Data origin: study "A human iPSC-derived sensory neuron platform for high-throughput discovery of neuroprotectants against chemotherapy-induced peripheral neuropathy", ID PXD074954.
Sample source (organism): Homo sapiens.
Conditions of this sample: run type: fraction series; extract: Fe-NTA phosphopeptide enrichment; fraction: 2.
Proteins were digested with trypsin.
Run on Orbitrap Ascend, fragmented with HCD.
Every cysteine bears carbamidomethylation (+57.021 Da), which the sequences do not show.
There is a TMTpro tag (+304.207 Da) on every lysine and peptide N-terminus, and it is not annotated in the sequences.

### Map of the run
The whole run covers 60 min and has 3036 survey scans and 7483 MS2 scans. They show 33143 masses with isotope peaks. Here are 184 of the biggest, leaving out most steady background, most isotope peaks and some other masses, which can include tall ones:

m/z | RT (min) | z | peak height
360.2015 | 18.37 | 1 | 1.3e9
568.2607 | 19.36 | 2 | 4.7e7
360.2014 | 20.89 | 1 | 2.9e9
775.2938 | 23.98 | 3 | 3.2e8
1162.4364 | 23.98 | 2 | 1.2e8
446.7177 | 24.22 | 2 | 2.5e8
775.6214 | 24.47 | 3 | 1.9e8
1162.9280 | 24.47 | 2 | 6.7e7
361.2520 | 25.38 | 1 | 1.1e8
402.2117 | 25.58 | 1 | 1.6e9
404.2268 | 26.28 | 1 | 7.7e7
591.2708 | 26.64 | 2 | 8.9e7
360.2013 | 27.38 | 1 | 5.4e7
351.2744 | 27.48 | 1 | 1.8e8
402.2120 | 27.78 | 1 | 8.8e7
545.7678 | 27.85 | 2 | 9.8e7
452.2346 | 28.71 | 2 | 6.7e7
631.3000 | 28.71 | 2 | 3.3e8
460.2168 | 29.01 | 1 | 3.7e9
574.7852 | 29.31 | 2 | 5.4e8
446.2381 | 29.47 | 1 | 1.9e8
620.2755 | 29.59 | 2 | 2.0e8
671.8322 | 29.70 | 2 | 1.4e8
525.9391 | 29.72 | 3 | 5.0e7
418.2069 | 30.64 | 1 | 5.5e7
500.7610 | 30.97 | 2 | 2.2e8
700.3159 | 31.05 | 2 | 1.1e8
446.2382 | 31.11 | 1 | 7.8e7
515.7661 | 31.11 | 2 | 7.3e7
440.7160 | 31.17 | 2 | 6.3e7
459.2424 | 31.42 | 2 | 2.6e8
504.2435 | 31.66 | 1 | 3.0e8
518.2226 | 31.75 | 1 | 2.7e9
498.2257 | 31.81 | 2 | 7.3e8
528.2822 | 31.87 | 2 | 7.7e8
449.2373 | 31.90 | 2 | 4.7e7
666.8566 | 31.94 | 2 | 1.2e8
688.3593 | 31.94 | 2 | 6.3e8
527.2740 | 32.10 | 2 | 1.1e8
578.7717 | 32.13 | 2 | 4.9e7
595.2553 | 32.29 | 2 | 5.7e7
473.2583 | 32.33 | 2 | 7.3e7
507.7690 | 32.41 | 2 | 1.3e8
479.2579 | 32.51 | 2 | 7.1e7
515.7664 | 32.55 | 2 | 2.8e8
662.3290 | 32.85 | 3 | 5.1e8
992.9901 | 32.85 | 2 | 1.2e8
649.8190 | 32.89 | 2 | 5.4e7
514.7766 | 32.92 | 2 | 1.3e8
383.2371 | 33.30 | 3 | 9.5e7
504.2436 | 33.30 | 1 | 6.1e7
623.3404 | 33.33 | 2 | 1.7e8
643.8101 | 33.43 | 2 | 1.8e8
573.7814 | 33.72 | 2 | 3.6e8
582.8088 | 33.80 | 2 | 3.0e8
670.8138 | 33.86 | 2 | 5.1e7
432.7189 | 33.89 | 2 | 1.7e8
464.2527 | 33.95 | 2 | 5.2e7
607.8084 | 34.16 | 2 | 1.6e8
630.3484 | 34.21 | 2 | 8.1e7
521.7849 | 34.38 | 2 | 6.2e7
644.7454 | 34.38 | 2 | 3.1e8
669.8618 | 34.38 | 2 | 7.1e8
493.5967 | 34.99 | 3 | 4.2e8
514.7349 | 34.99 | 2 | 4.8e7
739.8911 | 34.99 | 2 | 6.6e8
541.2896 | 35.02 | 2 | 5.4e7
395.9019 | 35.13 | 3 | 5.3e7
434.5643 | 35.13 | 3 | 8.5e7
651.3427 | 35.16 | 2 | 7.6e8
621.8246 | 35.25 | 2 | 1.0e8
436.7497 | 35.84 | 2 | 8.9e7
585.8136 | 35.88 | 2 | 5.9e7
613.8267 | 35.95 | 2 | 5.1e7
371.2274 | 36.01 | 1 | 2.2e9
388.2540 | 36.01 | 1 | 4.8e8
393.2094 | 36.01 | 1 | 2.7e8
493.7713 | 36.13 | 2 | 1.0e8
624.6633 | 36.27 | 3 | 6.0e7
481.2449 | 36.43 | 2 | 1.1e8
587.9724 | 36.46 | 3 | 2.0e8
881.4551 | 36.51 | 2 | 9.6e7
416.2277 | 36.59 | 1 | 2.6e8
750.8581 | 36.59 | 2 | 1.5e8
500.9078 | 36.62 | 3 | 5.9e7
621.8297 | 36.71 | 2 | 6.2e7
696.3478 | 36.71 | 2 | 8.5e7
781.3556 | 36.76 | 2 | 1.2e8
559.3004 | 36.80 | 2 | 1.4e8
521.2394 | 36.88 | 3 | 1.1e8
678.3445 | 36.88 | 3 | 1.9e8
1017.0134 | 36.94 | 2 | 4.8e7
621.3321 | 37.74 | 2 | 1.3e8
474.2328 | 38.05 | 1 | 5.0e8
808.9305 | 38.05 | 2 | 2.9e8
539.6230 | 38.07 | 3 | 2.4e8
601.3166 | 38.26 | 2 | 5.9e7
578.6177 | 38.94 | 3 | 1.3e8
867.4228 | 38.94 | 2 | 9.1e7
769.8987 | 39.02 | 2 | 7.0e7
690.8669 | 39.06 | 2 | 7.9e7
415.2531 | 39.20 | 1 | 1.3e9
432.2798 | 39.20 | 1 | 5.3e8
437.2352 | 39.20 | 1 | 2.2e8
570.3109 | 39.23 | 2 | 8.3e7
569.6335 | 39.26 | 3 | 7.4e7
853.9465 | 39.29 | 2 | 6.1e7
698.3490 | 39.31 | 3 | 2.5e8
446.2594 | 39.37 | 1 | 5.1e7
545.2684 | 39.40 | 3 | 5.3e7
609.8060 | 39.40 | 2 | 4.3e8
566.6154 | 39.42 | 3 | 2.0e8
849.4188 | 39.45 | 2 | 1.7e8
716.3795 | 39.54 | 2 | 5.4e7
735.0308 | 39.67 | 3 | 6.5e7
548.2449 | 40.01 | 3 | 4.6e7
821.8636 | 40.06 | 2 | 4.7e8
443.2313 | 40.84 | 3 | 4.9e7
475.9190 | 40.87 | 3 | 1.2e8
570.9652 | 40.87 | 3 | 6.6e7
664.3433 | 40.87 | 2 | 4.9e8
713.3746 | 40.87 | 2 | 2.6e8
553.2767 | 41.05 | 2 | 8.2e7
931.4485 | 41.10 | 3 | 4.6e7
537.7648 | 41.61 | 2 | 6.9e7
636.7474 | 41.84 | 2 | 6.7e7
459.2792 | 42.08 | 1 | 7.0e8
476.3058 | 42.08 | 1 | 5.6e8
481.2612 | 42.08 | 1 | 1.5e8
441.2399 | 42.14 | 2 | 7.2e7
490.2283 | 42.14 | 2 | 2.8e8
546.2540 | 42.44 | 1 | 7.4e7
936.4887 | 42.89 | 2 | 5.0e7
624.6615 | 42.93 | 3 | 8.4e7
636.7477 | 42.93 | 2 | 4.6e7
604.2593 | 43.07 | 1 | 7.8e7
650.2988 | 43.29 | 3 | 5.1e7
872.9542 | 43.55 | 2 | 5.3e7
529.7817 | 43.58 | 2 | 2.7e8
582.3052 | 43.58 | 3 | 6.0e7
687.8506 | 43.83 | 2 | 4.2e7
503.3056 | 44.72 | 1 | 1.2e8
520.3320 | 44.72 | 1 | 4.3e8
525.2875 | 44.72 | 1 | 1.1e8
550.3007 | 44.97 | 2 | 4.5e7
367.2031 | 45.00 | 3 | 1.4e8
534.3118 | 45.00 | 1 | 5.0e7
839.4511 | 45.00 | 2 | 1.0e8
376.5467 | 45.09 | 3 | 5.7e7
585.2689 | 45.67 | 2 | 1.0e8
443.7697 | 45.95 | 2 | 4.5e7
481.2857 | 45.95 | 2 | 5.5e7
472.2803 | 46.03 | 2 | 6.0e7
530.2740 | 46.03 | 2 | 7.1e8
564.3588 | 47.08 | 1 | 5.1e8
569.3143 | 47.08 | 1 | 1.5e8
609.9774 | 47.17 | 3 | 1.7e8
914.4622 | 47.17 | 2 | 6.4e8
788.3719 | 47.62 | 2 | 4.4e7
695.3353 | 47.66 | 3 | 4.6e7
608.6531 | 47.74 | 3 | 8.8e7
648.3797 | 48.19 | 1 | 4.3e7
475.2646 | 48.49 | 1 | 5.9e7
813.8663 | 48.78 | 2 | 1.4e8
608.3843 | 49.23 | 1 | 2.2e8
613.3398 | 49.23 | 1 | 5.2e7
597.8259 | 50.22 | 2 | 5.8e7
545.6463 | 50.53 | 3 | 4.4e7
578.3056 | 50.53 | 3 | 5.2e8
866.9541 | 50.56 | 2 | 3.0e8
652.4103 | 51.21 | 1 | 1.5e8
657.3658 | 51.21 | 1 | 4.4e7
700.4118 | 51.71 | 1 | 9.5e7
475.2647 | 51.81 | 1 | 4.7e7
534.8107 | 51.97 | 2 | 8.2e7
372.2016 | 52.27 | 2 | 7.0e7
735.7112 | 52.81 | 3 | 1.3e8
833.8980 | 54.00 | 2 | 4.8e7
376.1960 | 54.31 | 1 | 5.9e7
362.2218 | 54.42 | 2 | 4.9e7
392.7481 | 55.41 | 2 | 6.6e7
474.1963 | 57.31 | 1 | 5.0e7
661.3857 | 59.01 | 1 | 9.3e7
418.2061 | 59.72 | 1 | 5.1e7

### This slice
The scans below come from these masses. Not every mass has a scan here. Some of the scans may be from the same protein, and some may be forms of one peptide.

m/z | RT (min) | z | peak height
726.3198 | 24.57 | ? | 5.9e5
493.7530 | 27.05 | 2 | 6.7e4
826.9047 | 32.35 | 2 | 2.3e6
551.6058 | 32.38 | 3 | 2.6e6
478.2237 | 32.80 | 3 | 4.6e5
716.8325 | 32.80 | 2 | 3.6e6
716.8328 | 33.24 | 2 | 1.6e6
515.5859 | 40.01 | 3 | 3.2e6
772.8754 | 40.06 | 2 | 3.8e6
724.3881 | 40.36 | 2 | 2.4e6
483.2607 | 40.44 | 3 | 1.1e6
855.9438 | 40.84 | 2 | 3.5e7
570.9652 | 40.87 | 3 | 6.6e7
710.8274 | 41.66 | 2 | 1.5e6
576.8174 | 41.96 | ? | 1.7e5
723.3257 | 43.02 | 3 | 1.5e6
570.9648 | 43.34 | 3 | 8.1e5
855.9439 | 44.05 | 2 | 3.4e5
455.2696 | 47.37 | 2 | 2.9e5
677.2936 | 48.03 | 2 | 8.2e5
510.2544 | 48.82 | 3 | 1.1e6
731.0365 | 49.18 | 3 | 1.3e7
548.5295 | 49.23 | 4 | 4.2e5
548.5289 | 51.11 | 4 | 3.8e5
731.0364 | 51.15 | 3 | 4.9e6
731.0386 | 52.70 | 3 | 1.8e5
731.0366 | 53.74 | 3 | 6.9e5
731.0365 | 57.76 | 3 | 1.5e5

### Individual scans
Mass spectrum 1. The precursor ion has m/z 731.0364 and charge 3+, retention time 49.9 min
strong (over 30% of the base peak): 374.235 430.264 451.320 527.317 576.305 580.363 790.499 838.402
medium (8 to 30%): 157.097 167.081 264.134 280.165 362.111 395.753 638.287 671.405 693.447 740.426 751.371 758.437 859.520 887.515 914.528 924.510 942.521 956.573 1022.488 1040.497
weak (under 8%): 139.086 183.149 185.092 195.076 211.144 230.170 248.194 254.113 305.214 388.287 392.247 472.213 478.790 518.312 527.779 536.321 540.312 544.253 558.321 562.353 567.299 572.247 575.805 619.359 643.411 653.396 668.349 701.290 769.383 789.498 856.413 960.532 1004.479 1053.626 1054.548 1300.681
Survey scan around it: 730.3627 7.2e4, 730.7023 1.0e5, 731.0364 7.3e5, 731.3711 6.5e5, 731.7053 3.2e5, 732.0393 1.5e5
Rank 1: S(ph)PSLSPSPPS(ph)PLEK (confident, 99%)
Matched peaks:
- internal-PS-CO, 157.097
- internal-PS-H2O, 167.081
- internal-PL-CO, 183.149
- internal-PS, 185.092
- internal-PL, 211.144
- tag ion, 305.214
- internal-PPS(ph), 362.111
- y4++, 395.753
- y5-H3PO4++, 430.264
- y1, 451.320
- b1, 472.213
- y6-H3PO4++, 478.790
- y7-H3PO4++, 527.317
- y6++, 527.779
- b3-H3PO4, 558.321
- y2-H2O, 562.353
- y7-H2O++, 567.299
- internal-PPS(ph)PL, 572.247
- y7++, 576.305
- y2, 580.363
- y9-H3PO4++, 619.359
- b3-H2O, 638.287
- y9++, 668.349
- b4-H3PO4, 671.405
- y3, 693.447
- internal-PPS(ph)PLE, 701.290
- b4-H2O, 751.371
- b5-H3PO4, 758.437
- b4, 769.383
- y4, 790.499
- b5-H2O, 838.402
- b5, 856.413
- y5-H3PO4, 859.520
- b7-H3PO4, 942.521
- y6-H3PO4, 956.573
- b7-H2O, 1022.488
- b7, 1040.497
- y7-H3PO4, 1053.626
- y6, 1054.548

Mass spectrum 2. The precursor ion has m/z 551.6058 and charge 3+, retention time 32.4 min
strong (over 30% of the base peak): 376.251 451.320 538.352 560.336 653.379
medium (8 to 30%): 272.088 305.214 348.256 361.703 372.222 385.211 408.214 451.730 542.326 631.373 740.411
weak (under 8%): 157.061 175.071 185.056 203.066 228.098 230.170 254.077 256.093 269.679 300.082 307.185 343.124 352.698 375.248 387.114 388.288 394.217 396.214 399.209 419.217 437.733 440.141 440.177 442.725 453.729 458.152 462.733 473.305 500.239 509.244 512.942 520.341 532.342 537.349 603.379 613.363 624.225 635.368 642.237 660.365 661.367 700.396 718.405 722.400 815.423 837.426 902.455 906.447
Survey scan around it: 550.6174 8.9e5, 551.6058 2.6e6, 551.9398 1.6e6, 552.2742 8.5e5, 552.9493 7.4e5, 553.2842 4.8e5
Rank 1: APSAS(ph)DSDSK (fairly confident, 90%) or APSASDS(ph)DSK (doubtful, 10%)
Positional isomers that this scan does not fully resolve.
Matched peaks (best match):
- internal-DS-CO, 175.071
- internal-DS-H2O, 185.056
- internal-DS, 203.066
- y2++, 269.679
- tag ion, 305.214
- a1, 348.256
- y4-H2O++, 361.703
- b1, 376.251
- y5-H2O++, 419.217
- y1, 451.320
- y6-H3PO4++, 462.733
- b2, 473.305
- y2-H2O, 520.341
- a3, 532.342
- y2, 538.352
- b3-H2O, 542.326
- b3, 560.336
- a4, 603.379
- b4-H2O, 613.363
- b4, 631.373
- y3-H2O, 635.368
- y3, 653.379
- b5-H3PO4, 700.396
- y4-H2O, 722.400
- y4, 740.411
- b6-H3PO4, 815.423
- y5-H2O, 837.426
- b7-H3PO4, 902.455

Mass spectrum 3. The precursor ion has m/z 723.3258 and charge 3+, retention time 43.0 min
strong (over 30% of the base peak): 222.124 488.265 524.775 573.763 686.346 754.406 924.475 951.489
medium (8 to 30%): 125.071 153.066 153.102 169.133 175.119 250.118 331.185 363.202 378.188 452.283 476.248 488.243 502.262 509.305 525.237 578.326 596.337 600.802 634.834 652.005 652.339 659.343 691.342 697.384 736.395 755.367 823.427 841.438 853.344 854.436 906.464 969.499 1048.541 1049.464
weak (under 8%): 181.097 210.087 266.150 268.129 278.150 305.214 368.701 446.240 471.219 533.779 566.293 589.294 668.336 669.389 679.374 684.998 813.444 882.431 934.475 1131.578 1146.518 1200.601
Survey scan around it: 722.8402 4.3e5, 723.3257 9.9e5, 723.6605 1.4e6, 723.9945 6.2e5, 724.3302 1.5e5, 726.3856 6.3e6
Rank 1: FGSTGST(ph)PPVS(ph)PTPSER (fairly confident, 95%)
Matched peaks:
- y1, 175.119
- tag ion, 305.214
- y7-H3PO4++, 378.188
- b1, 452.283
- y4-NH3, 471.219
- y9-H3PO4++, 476.248
- y4, 488.243
- b2, 509.305
- y10-H3PO4++, 524.775
- y9++, 525.237
- y10++, 573.763
- b3-H2O, 578.326
- y5, 589.294
- b3, 596.337
- y6-H2O, 668.336
- a4, 669.389
- b4-H2O, 679.374
- y6, 686.346
- b4, 697.384
- b5-H2O, 736.395
- b5, 754.406
- y7-H3PO4, 755.367
- a6, 813.444
- b6-H2O, 823.427
- b6, 841.438
- y7, 853.344
- y8-H3PO4, 854.436
- b7-H3PO4, 924.475
- y9-H3PO4, 951.489
- y10-H3PO4, 1048.541
- y9, 1049.464
- y10, 1146.518

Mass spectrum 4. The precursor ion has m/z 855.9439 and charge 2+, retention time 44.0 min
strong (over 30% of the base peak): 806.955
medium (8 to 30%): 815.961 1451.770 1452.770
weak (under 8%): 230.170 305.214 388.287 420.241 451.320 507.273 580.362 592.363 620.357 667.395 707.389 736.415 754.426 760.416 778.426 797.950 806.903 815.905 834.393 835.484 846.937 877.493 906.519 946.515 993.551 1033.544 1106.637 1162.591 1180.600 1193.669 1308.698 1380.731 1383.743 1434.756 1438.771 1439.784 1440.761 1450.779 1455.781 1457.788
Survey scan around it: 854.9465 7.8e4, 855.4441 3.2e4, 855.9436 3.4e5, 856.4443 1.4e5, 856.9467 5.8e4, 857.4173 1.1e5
Rank 1: DSISAVS(ph)SEK (confident, 98%)
Matched peaks:
- tag ion, 305.214
- b1, 420.241
- y1, 451.320
- b2, 507.273
- y2, 580.362
- a3, 592.363
- b3, 620.357
- y3, 667.395
- b4, 707.389
- y4-H3PO4, 736.415
- b5-H2O, 760.416
- b5, 778.426
- precursor-H3PO4++, 806.955
- y4, 834.393
- y5-H3PO4, 835.484
- precursor-H2O++, 846.937
- b6, 877.493
- y6-H3PO4, 906.519
- b7-H3PO4, 946.515
- y7-H3PO4, 993.551
- b8-H3PO4, 1033.544
- y8-H3PO4, 1106.637
- b9-H3PO4, 1162.591
- y9-H3PO4, 1193.669

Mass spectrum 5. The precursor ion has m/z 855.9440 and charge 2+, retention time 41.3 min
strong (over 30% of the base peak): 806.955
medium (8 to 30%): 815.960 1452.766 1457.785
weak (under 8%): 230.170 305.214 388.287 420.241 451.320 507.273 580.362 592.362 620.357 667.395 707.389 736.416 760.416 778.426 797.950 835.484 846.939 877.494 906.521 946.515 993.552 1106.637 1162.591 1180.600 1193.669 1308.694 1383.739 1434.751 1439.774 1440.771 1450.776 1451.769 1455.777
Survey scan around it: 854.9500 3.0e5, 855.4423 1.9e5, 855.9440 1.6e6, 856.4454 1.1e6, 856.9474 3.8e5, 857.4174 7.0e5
Same precursor as scan 4, but 3 min earlier. Recurring here: scan 4's b2, b3, b4, b5, b6, y1, y2 and y3.
Rank 1: DSISAVS(ph)SEK (confident, 98%)
Matched peaks:
- tag ion, 305.214
- b1, 420.241
- y1, 451.320
- b2, 507.273
- y2, 580.362
- a3, 592.362
- b3, 620.357
- y3, 667.395
- b4, 707.389
- y4-H3PO4, 736.416
- b5-H2O, 760.416
- b5, 778.426
- precursor-H3PO4++, 806.955
- y5-H3PO4, 835.484
- precursor-H2O++, 846.939
- b6, 877.494
- y6-H3PO4, 906.521
- b7-H3PO4, 946.515
- y7-H3PO4, 993.552
- y8-H3PO4, 1106.637
- b9-H3PO4, 1162.591
- y9-H3PO4, 1193.669

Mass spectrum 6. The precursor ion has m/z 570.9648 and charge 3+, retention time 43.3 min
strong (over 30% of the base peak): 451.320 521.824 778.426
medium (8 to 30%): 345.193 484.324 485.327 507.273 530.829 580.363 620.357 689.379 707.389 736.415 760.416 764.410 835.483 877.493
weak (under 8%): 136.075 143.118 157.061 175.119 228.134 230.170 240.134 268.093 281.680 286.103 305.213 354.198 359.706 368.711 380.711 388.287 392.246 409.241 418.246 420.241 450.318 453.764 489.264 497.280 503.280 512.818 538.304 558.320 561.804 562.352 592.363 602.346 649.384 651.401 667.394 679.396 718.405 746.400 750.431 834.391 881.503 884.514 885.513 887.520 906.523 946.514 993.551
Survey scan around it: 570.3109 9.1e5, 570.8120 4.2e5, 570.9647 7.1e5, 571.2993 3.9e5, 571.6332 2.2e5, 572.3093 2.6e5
The same neutral mass as scan 4, at another charge. Recurring here: that scan's b3, b4, b5, b6, y1, y2, y3 and y4.
Rank 1: DSISAVS(ph)SEK (fairly confident, 95%)
Matched peaks:
- y2-H2O++, 281.680
- tag ion, 305.213
- y4-H3PO4++, 368.711
- a1, 392.246
- y5-H3PO4++, 418.246
- b1, 420.241
- y1, 451.320
- y6-H3PO4++, 453.764
- b2-H2O, 489.264
- y7-H3PO4++, 497.280
- b2, 507.273
- precursor-H3PO4+++, 538.304
- y2-H2O, 562.352
- y2, 580.363
- a3, 592.363
- b3-H2O, 602.346
- b3, 620.357
- y3-H2O, 649.384
- y3, 667.394
- a4, 679.396
- b4-H2O, 689.379
- b4, 707.389
- y4-H3PO4, 736.415
- a5, 750.431
- b5-H2O, 760.416
- b5, 778.426
- y4, 834.391
- y5-H3PO4, 835.483
- b6, 877.493
- y6-H3PO4, 906.523
- b7-H3PO4, 946.514
- y7-H3PO4, 993.551

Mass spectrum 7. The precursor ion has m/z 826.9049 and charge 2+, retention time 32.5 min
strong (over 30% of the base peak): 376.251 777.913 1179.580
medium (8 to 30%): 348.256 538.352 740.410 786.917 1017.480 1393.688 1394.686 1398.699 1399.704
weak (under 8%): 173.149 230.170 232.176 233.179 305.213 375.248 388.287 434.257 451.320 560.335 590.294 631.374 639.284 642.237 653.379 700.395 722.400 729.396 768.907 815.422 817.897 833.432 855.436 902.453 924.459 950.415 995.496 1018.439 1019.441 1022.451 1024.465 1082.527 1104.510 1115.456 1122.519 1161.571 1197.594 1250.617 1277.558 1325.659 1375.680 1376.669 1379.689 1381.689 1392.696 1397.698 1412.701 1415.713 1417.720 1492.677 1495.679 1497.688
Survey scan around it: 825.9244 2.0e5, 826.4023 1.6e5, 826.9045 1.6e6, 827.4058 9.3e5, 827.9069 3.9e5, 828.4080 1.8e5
Same neutral mass as scan 2, at another charge and at about the same time. The peaks in common include that scan's b1, b3, b4, y1, y2, y3 and y4.
Rank 1: APSAS(ph)DSDSK (confident, 98%)
Matched peaks:
- tag ion, 305.213
- a1, 348.256
- b1, 376.251
- y1, 451.320
- y2, 538.352
- b3, 560.335
- y9-H3PO4++, 590.294
- b4, 631.374
- y9++, 639.284
- y3, 653.379
- b5-H3PO4, 700.395
- y4-H2O, 722.400
- y4, 740.410
- precursor-H3PO4++, 777.913
- b6-H3PO4, 815.422
- precursor-H2O++, 817.897
- y5, 855.436
- b7-H3PO4, 902.453
- y6-H3PO4, 924.459
- y7-H3PO4, 995.496
- b8-H3PO4, 1017.480
- y8-H3PO4, 1082.527
- b9-H3PO4, 1104.510
- b8, 1115.456
- y9-H3PO4, 1179.580
- y9, 1277.558

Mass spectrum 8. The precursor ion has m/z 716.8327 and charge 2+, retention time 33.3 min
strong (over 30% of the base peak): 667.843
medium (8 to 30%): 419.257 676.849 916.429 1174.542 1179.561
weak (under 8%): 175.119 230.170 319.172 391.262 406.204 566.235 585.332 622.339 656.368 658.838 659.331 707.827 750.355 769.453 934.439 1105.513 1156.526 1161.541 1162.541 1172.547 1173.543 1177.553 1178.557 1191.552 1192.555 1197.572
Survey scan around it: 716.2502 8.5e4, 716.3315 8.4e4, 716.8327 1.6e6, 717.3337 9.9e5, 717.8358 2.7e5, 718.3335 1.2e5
Rank 1: NPS(ph)ALCSGSR (confident, 99%)
Matched peaks:
- y1, 175.119
- y3, 319.172
- a1, 391.262
- y4, 406.204
- b1, 419.257
- y5, 566.235
- b3-H3PO4, 585.332
- b4-H3PO4, 656.368
- precursor-H3PO4++, 667.843
- precursor-H2O++, 707.827
- y7, 750.355
- b5-H3PO4, 769.453
- y9-H3PO4, 916.429

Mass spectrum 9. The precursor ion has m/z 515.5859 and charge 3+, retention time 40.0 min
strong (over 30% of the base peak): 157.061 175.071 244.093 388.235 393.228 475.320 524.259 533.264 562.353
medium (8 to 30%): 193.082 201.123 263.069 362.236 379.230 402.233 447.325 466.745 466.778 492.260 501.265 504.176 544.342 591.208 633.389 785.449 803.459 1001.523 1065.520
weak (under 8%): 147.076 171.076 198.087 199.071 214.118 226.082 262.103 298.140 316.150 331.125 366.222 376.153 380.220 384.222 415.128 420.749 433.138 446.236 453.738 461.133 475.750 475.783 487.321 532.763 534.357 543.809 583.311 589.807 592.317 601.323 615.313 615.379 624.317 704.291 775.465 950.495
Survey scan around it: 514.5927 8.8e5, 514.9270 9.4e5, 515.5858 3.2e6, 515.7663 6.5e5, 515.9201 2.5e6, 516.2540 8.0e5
Rank 1: unknown

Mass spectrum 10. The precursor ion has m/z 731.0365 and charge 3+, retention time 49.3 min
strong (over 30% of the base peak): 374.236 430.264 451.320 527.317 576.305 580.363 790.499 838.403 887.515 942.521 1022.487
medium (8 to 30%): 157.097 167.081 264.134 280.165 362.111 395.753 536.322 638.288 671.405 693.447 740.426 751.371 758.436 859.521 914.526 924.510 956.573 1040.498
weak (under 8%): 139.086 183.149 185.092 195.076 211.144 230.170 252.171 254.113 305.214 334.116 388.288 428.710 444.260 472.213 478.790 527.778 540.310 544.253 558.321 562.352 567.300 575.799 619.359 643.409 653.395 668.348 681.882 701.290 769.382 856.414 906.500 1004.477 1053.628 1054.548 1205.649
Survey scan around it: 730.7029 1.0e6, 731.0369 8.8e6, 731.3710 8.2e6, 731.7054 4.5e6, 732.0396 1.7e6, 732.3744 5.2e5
The same precursor as scan 1. Recurring here: scan 1's y2, y3, y4, y4++, y6, y6++, y7++ and y9++.
Rank 1: S(ph)PSLSPSPPS(ph)PLEK (confident, 99%)
Matched peaks:
- internal-PS-CO, 157.097
- internal-PS-H2O, 167.081
- internal-PL-CO, 183.149
- internal-PS, 185.092
- internal-PL, 211.144
- tag ion, 305.214
- internal-PPS(ph), 362.111
- y4++, 395.753
- y5-H3PO4++, 430.264
- y1, 451.320
- b1, 472.213
- y6-H3PO4++, 478.790
- y7-H3PO4++, 527.317
- y6++, 527.778
- b3-H3PO4, 558.321
- y2-H2O, 562.352
- y7-H2O++, 567.300
- y7++, 576.305
- y2, 580.363
- y9-H3PO4++, 619.359
- b3-H2O, 638.288
- y9++, 668.348
- b4-H3PO4, 671.405
- y3, 693.447
- internal-PPS(ph)PLE, 701.290
- b4-H2O, 751.371
- b5-H3PO4, 758.436
- b4, 769.382
- y4, 790.499
- b5-H2O, 838.403
- b5, 856.414
- y5-H3PO4, 859.521
- b7-H3PO4, 942.521
- y6-H3PO4, 956.573
- b7-H2O, 1022.487
- b7, 1040.498
- y7-H3PO4, 1053.628
- y6, 1054.548

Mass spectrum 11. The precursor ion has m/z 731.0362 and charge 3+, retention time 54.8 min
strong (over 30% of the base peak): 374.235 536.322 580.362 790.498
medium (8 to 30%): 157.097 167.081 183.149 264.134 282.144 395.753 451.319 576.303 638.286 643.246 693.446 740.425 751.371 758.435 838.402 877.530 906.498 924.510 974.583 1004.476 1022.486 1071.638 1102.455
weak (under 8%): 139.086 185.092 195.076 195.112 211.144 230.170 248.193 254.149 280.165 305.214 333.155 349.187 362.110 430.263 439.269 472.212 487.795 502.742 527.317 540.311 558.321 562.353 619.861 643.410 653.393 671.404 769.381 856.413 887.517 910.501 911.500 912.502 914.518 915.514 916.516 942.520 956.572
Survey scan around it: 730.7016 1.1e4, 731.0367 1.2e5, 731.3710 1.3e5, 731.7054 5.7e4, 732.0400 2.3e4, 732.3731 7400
The same precursor as scan 1, but 5 min later. A modification may sit on another residue here, which would move the fragments between the two sites. Recurring here: that scan's b1, b4, b5, y1, y2, y3, y4 and y4++.
Rank 1: S(ph)PSLSPS(ph)PPSPLEK (fairly confident, 85%) or S(ph)PSLS(ph)PSPPSPLEK (doubtful, 15%)
Positional isomers that this scan does not fully resolve.
Matched peaks (best match):
- internal-PS-CO, 157.097
- internal-PS-H2O, 167.081
- internal-PL-CO, 183.149
- internal-PS, 185.092
- internal-PP, 195.112
- internal-PL, 211.144
- internal-PPS-H2O, 264.134
- internal-PPS, 282.144
- tag ion, 305.214
- internal-PS(ph)P, 362.110
- y4++, 395.753
- y5-H2O++, 430.263
- y5++, 439.269
- y1, 451.319
- b1, 472.212
- y6++, 487.795
- y7-H2O++, 527.317
- y7++, 536.322
- b3-H3PO4, 558.321
- y2-H2O, 562.353
- y2, 580.362
- b3-H2O, 638.286
- internal-PS(ph)PPSP, 643.246
- b4-H3PO4, 671.404
- y3, 693.446
- b4-H2O, 751.371
- b5-H3PO4, 758.435
- b4, 769.381
- y4, 790.498
- b5-H2O, 838.402
- b5, 856.413
- y5, 877.530
- y6-H2O, 956.572
- y6, 974.583
- b7-H3PO4, 1022.486
- y7, 1071.638
- b7-H2O, 1102.455

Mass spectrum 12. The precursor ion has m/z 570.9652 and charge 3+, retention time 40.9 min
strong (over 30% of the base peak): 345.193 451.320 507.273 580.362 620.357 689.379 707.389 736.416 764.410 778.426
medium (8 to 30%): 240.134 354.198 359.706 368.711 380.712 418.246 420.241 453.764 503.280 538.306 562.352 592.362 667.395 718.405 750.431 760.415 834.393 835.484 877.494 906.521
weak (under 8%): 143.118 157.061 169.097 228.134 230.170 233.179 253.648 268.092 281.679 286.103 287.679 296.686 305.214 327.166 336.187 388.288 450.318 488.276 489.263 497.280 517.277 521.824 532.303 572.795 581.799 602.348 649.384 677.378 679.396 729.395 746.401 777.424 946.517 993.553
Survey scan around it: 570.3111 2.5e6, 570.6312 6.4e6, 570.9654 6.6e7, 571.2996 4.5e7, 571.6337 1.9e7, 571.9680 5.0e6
Same neutral mass as scan 5, in a different charge state and at about the same time. The peaks in common include that scan's b2, b3, b4, b5, b6, y1, y2 and y3.
Rank 1: DSISAVS(ph)SEK (confident, 98%)
Matched peaks:
- y2-H2O++, 281.679
- tag ion, 305.214
- y4-H3PO4++, 368.711
- y5-H3PO4++, 418.246
- b1, 420.241
- y1, 451.320
- y6-H3PO4++, 453.764
- b2-H2O, 489.263
- y7-H3PO4++, 497.280
- b2, 507.273
- precursor-H3PO4+++, 538.306
- y2-H2O, 562.352
- y2, 580.362
- a3, 592.362
- b3-H2O, 602.348
- b3, 620.357
- y3-H2O, 649.384
- y3, 667.395
- a4, 679.396
- b4-H2O, 689.379
- b4, 707.389
- y4-H3PO4, 736.416
- a5, 750.431
- b5-H2O, 760.415
- b5, 778.426
- y4, 834.393
- y5-H3PO4, 835.484
- b6, 877.494
- y6-H3PO4, 906.521
- b7-H3PO4, 946.517
- y7-H3PO4, 993.553

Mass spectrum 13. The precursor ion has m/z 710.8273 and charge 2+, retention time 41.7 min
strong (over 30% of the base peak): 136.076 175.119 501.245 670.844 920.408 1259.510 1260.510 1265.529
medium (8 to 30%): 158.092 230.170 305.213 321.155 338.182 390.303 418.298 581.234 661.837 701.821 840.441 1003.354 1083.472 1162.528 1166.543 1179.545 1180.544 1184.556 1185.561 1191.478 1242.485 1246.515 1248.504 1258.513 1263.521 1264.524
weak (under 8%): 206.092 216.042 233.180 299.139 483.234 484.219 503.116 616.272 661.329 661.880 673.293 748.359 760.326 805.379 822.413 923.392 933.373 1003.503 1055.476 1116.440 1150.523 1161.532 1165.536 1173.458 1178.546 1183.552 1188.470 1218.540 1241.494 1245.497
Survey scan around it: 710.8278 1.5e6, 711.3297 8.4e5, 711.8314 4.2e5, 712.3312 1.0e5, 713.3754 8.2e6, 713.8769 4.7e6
Rank 1: IY(ph)SGDYYR (fairly confident, 85%) or LY(ph)SGDYYR (doubtful, 10%)
These differ only by I and L, which have the same mass.
Matched peaks (best match):
- immonium Y, 136.076
- y1-NH3, 158.092
- y1, 175.119
- immonium Y(ph), 216.042
- tag ion, 305.213
- y2-NH3, 321.155
- y2, 338.182
- a1, 390.303
- b1, 418.298
- y3-H2O, 483.234
- y3-NH3, 484.219
- y3, 501.245
- internal-Y(ph)SGD, 503.116
- y4, 616.272
- b2, 661.329
- precursor-H3PO4++, 661.837
- y5, 673.293
- precursor-H2O++, 701.821
- b3, 748.359
- y6, 760.326
- b4, 805.379
- b5, 920.408
- y7, 1003.354
- a6, 1055.476
- b6, 1083.472

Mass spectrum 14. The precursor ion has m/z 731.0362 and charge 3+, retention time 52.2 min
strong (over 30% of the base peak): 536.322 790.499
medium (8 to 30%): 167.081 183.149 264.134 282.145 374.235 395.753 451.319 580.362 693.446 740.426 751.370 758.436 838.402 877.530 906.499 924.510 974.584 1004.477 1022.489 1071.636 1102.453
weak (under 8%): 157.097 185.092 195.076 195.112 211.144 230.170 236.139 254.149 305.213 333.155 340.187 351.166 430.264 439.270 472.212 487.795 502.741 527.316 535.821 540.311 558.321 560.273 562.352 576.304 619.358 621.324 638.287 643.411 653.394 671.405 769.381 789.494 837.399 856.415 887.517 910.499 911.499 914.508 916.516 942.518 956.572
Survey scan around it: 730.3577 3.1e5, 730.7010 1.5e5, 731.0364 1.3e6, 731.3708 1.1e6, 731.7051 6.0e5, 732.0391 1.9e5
Same precursor as scan 11, but 3 min earlier. The peaks in common include that scan's y4, y4++, y5, y5++, y6, y6++, y7 and y7++.
Rank 1: S(ph)PSLSPS(ph)PPSPLEK (fairly confident, 95%)
Matched peaks:
- internal-PS-CO, 157.097
- internal-PS-H2O, 167.081
- internal-PL-CO, 183.149
- internal-PS, 185.092
- internal-PP, 195.112
- internal-PL, 211.144
- internal-PPS-H2O, 264.134
- internal-PPS, 282.145
- tag ion, 305.213
- internal-PLE, 340.187
- y4++, 395.753
- y5-H2O++, 430.264
- y5++, 439.270
- y1, 451.319
- b1, 472.212
- y6++, 487.795
- y7-H2O++, 527.316
- y7++, 536.322
- b3-H3PO4, 558.321
- y2-H2O, 562.352
- y2, 580.362
- y9-H3PO4++, 619.358
- internal-PPSPLE, 621.324
- b3-H2O, 638.287
- b4-H3PO4, 671.405
- y3, 693.446
- b4-H2O, 751.370
- b5-H3PO4, 758.436
- b4, 769.381
- y4, 790.499
- b5-H2O, 838.402
- b5, 856.415
- y5, 877.530
- y6-H2O, 956.572
- y6, 974.584
- b7-H3PO4, 1022.489
- y7, 1071.636
- b7-H2O, 1102.453

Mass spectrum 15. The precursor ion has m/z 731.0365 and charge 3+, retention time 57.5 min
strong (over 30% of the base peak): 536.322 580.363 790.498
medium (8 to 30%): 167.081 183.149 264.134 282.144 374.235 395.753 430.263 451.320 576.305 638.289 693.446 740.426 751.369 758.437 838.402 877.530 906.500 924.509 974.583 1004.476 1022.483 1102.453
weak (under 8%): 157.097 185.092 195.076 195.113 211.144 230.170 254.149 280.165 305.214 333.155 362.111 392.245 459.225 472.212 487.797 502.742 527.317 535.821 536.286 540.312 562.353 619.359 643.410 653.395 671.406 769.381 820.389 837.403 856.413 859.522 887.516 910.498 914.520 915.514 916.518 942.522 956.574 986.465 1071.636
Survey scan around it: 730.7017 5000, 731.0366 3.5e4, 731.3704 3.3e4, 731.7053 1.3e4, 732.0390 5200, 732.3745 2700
The same precursor as scan 10, but 8 min later. A modification may sit on another residue here, which would move the fragments between the two sites. Shared peaks include scan 10's b1, b4, b5, y1, y2, y3, y4 and y4++.
Rank 1: S(ph)PSLSPS(ph)PPSPLEK (fairly confident, 95%)
Matched peaks:
- internal-PS-CO, 157.097
- internal-PS-H2O, 167.081
- internal-PL-CO, 183.149
- internal-PS, 185.092
- internal-PP, 195.113
- internal-PL, 211.144
- internal-PPS-H2O, 264.134
- internal-PPS, 282.144
- tag ion, 305.214
- internal-PS(ph)P, 362.111
- y4++, 395.753
- y5-H2O++, 430.263
- y1, 451.320
- b1, 472.212
- y6++, 487.797
- y7-H2O++, 527.317
- y7++, 536.322
- y2-H2O, 562.353
- y2, 580.363
- y9-H3PO4++, 619.359
- b3-H2O, 638.289
- b4-H3PO4, 671.406
- y3, 693.446
- b4-H2O, 751.369
- b5-H3PO4, 758.437
- b4, 769.381
- y4, 790.498
- b5-H2O, 838.402
- b5, 856.413
- y5-H2O, 859.522
- y5, 877.530
- y6-H2O, 956.574
- y6, 974.583
- b7-H3PO4, 1022.483
- y7, 1071.636
- b7-H2O, 1102.453

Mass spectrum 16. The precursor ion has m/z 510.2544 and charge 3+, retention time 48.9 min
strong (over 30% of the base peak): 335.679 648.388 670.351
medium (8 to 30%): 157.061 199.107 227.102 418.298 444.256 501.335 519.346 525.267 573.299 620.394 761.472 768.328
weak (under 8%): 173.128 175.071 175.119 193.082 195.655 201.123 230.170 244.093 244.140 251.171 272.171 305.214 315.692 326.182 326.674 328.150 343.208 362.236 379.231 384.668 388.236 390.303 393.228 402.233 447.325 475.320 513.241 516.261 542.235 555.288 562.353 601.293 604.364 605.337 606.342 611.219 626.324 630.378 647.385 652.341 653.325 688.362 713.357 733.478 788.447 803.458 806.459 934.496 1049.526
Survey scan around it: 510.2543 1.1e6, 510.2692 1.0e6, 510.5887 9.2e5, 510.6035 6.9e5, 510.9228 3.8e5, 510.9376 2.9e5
Rank 1: GLSAS(-h2o)TMDLSSSS (doubtful, 25%) or GLSAST(-h2o)MDLSSSS (doubtful, 15%) or something else (tentative, 60%)
Positional isomers that this scan does not fully resolve.
Matched peaks (best match):
- y2-H2O, 175.071
- y2, 193.082
- tag ion, 305.214
- b1, 362.236
- a2, 447.325
- b2, 475.320
- b3, 562.353
- b6, 803.458
- b7, 934.496
- b8, 1049.526

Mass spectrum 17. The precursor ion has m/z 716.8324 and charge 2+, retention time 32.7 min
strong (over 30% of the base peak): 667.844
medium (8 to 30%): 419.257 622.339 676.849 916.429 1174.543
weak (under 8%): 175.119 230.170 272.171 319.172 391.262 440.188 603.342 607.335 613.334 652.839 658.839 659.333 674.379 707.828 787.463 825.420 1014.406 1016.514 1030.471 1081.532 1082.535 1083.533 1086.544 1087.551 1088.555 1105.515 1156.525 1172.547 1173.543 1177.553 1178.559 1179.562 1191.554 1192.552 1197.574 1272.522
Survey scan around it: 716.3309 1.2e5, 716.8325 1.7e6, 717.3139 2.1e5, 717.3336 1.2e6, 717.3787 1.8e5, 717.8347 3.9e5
Same precursor as scan 8. A modification may sit on another residue here, which would move the fragments between the two sites. Shared peaks include that scan's b1, y1 and y3.
Rank 1: NPSALCS(ph)GSR (confident, 98%)
Matched peaks:
- y1, 175.119
- y3, 319.172
- a1, 391.262
- b1, 419.257
- b3, 603.342
- precursor-H3PO4++, 667.844
- b4, 674.379
- precursor-H2O++, 707.828
- b5, 787.463
- y9-H3PO4, 916.429
- y9, 1014.406
- b7-H3PO4, 1016.514

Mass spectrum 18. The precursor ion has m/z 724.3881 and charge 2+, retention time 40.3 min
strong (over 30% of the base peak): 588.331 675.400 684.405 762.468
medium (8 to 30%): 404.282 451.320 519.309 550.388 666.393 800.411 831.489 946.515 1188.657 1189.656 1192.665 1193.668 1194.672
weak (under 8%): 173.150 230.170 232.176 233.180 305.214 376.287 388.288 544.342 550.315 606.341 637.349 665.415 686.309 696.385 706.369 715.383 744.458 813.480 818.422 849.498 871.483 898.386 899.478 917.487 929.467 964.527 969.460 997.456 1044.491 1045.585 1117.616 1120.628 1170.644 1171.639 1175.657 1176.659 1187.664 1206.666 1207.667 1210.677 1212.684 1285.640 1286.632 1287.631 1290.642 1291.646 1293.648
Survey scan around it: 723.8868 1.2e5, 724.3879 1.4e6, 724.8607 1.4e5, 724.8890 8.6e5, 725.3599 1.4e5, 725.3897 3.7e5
Rank 1: VDS(ph)PDVK (confident, 99%)
Matched peaks:
- tag ion, 305.214
- a1, 376.287
- b1, 404.282
- y1, 451.320
- b2, 519.309
- y2, 550.388
- b3-H3PO4, 588.331
- y3, 665.415
- precursor-H3PO4++, 675.400
- b3, 686.309
- precursor-H2O++, 715.383
- y4-H2O, 744.458
- y4, 762.468
- b5-H3PO4, 800.411
- y5-H3PO4, 831.489
- b5, 898.386
- b6-H3PO4, 899.478
- y5, 929.467
- y6-H3PO4, 946.515
- a6, 969.460
- b6, 997.456
- y6, 1044.491

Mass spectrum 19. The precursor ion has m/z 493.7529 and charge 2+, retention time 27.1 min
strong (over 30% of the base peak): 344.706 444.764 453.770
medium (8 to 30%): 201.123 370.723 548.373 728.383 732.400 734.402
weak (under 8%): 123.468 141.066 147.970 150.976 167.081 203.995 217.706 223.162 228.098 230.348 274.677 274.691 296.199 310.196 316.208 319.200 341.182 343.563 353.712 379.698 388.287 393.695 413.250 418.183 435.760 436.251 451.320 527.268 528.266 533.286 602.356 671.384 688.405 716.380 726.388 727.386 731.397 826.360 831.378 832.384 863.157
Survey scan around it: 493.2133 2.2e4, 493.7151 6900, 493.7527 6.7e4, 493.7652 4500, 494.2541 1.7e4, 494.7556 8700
Rank 1: no confident match

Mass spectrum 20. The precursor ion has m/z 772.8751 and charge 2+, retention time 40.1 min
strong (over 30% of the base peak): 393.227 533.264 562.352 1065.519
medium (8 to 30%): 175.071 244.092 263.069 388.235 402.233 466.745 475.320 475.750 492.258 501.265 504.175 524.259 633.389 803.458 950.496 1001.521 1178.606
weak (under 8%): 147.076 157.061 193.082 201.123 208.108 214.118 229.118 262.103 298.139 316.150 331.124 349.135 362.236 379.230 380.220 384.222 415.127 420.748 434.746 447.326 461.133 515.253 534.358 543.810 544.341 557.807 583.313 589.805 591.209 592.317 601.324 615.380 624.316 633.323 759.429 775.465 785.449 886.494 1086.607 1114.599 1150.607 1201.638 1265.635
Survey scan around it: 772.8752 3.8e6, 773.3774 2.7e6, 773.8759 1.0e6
Rank 1: GLSAS(-h2o)TM(ox)DLSSSS (tentative, 55%) or GLSAST(-h2o)M(ox)DLSSSS (doubtful, 30%)
Positional isomers that this scan does not fully resolve.
Matched peaks (best match):
- y2-H2O, 175.071
- y2, 193.082
- y3-H2O, 262.103
- internal-DLS-H2O, 298.139
- internal-DLS, 316.150
- y4-H2O, 349.135
- b1, 362.236
- a2, 447.326
- b2, 475.320
- a3, 534.358
- b3-H2O, 544.341
- b3, 562.352
- b4-H2O, 615.380
- b4, 633.389
- a6, 775.465
- b6-H2O, 785.449
- b6, 803.458
- b7-CH4SO, 886.494
- b7, 950.496
- b8-CH4SO, 1001.521
- b8, 1065.519
- b9-CH4SO, 1114.599
- a9, 1150.607
- b9, 1178.606
- b10-CH4SO, 1201.638
- b10, 1265.635

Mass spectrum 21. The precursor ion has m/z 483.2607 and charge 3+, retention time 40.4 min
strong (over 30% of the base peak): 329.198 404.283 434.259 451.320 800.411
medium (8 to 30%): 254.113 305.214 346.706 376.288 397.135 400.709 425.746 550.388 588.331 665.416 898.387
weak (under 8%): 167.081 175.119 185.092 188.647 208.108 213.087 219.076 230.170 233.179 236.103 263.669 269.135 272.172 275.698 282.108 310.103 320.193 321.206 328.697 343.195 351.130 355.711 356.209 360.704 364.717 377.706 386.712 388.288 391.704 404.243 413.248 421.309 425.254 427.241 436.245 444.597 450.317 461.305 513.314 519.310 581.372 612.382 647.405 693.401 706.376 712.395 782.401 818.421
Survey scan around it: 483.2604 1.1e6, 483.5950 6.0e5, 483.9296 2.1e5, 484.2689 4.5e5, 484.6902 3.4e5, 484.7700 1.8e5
Same neutral mass as scan 18, in a different charge state and at about the same time. Recurring here: that scan's b1, b2, b5, y1, y2 and y3.
Rank 1: VDS(ph)PDVK (confident, 99%)
Matched peaks:
- internal-PD-CO, 185.092
- internal-PD, 213.087
- y2++, 275.698
- tag ion, 305.214
- a1, 376.288
- b1, 404.283
- y1, 451.320
- b2, 519.310
- y2, 550.388
- b3-H3PO4, 588.331
- y3-H2O, 647.405
- y3, 665.416
- b5-H3PO4, 800.411
- b5, 898.387

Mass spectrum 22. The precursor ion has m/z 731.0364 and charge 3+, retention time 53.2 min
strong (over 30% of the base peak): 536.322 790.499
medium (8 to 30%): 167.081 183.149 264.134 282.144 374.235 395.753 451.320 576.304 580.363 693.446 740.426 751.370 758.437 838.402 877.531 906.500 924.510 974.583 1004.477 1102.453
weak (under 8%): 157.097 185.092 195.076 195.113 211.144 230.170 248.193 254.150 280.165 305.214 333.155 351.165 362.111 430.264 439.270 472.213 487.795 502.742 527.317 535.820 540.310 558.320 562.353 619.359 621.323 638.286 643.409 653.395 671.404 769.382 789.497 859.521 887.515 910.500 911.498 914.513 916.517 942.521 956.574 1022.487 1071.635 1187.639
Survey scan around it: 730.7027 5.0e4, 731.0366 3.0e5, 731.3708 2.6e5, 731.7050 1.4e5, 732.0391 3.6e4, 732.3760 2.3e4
The same precursor as scan 1, but 3 min later. A modification may sit on another residue here, which would move the fragments between the two sites. The peaks in common include scan 1's b1, b4, y1, y2, y3, y4 and y4++.
Rank 1: S(ph)PSLSPS(ph)PPSPLEK (leaning, 70%) or S(ph)PSLS(ph)PSPPSPLEK (doubtful, 25%)
Positional isomers that this scan does not fully resolve.
Matched peaks (best match):
- internal-PS-CO, 157.097
- internal-PS-H2O, 167.081
- internal-PL-CO, 183.149
- internal-PS, 185.092
- internal-PP, 195.113
- internal-PL, 211.144
- internal-PPS-H2O, 264.134
- internal-PPS, 282.144
- tag ion, 305.214
- internal-PS(ph)P, 362.111
- y4++, 395.753
- y5-H2O++, 430.264
- y5++, 439.270
- y1, 451.320
- b1, 472.213
- y6++, 487.795
- y7-H2O++, 527.317
- y7++, 536.322
- b3-H3PO4, 558.320
- y2-H2O, 562.353
- y2, 580.363
- y9-H3PO4++, 619.359
- internal-PPSPLE, 621.323
- b3-H2O, 638.286
- b4-H3PO4, 671.404
- y3, 693.446
- b4-H2O, 751.370
- b5-H3PO4, 758.437
- b4, 769.382
- y4, 790.499
- b5-H2O, 838.402
- y5-H2O, 859.521
- y5, 877.531
- y6-H2O, 956.574
- y6, 974.583
- b7-H3PO4, 1022.487
- y7, 1071.635
- b7-H2O, 1102.453

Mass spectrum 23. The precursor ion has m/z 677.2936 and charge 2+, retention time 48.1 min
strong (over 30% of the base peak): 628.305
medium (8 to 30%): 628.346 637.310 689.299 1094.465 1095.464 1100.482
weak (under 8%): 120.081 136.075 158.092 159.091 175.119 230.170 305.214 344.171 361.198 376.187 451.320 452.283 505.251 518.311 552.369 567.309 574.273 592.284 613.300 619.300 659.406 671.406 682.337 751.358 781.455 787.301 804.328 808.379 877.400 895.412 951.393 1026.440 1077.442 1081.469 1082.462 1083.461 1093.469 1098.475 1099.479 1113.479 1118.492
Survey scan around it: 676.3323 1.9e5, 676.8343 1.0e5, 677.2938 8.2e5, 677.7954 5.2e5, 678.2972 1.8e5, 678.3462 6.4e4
Rank 1: FDDS(ph)GSWR (confident, 99%)
Matched peaks:
- immonium F, 120.081
- y1-NH3, 158.092
- immonium W, 159.091
- y1, 175.119
- tag ion, 305.214
- y2-NH3, 344.171
- y2, 361.198
- b1, 452.283
- y4, 505.251
- b2, 567.309
- y5-H3PO4, 574.273
- precursor-H3PO4++, 628.305
- b3, 682.337
- y6-H3PO4, 689.299
- b4-H3PO4, 751.358
- y7-H3PO4, 804.328
- b5-H3PO4, 808.379
- b6-H3PO4, 895.412

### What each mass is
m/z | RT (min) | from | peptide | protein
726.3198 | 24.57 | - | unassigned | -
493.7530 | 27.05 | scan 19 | unassigned | -
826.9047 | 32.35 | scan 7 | APSAS(ph)DSDSK | HDGFL2
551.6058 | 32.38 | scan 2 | APSAS(ph)DSDSK (site uncertain) | HDGFL2
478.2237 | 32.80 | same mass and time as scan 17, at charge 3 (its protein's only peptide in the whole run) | NPSALCS(ph)GSR | TTYH1 (rests on one peptide)
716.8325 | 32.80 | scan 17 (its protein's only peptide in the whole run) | NPSALCS(ph)GSR | TTYH1 (rests on one peptide)
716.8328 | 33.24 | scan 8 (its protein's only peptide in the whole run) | NPS(ph)ALCSGSR | TTYH1 (rests on one peptide)
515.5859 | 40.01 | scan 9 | unassigned | -
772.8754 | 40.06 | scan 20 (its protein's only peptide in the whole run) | GLSAS(-h2o)TM(ox)DLSSSS (site uncertain) | KLC4 (rests on one peptide)
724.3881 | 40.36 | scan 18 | VDS(ph)PDVK | HDGFL2
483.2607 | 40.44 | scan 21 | VDS(ph)PDVK | HDGFL2
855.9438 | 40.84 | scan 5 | DSISAVS(ph)SEK | MAP1B
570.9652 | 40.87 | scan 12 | DSISAVS(ph)SEK | MAP1B
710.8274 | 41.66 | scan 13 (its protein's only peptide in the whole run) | IY(ph)SGDYYR | TYRO3 (or a close relative) (rests on one peptide)
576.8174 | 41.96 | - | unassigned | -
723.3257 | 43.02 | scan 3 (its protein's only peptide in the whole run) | FGSTGST(ph)PPVS(ph)PTPSER | MRTFA (rests on one peptide)
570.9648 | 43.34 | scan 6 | DSISAVS(ph)SEK | MAP1B
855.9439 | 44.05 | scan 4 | DSISAVS(ph)SEK | MAP1B
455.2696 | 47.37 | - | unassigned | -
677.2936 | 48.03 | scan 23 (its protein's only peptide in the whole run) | FDDS(ph)GSWR | DST (rests on one peptide)
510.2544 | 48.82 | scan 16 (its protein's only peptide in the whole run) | GLSAS(-h2o)TMDLSSSS (only a guess) | KLC4, if the peptide is right (rests on one peptide)
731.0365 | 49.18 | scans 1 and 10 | S(ph)PSLSPSPPS(ph)PLEK | MAP1B
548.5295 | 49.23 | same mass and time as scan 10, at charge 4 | S(ph)PSLSPSPPS(ph)PLEK | MAP1B
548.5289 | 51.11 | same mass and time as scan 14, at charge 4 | S(ph)PSLSPS(ph)PPSPLEK | MAP1B
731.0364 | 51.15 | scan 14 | S(ph)PSLSPS(ph)PPSPLEK | MAP1B
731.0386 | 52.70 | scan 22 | S(ph)PSLSPS(ph)PPSPLEK (site uncertain) | MAP1B
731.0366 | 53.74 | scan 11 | S(ph)PSLSPS(ph)PPSPLEK (site uncertain) | MAP1B
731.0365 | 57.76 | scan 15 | S(ph)PSLSPS(ph)PPSPLEK | MAP1B

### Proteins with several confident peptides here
- Scans 1, 4, 5, 6, 10, 11, 12, 14, 15 and 22: 2 peptides of Microtubule-associated protein 1B (MAP1B, P46821). These scans cover residues 1241-1250 and 1256-1269 of its 2468 residues.
- Scans 2, 7, 18 and 21: 2 peptides of Hepatoma-derived growth factor-related protein 2 (HDGFL2, Q7Z4V5). These scans cover residues 228-237 and 488-494 of its 671 residues.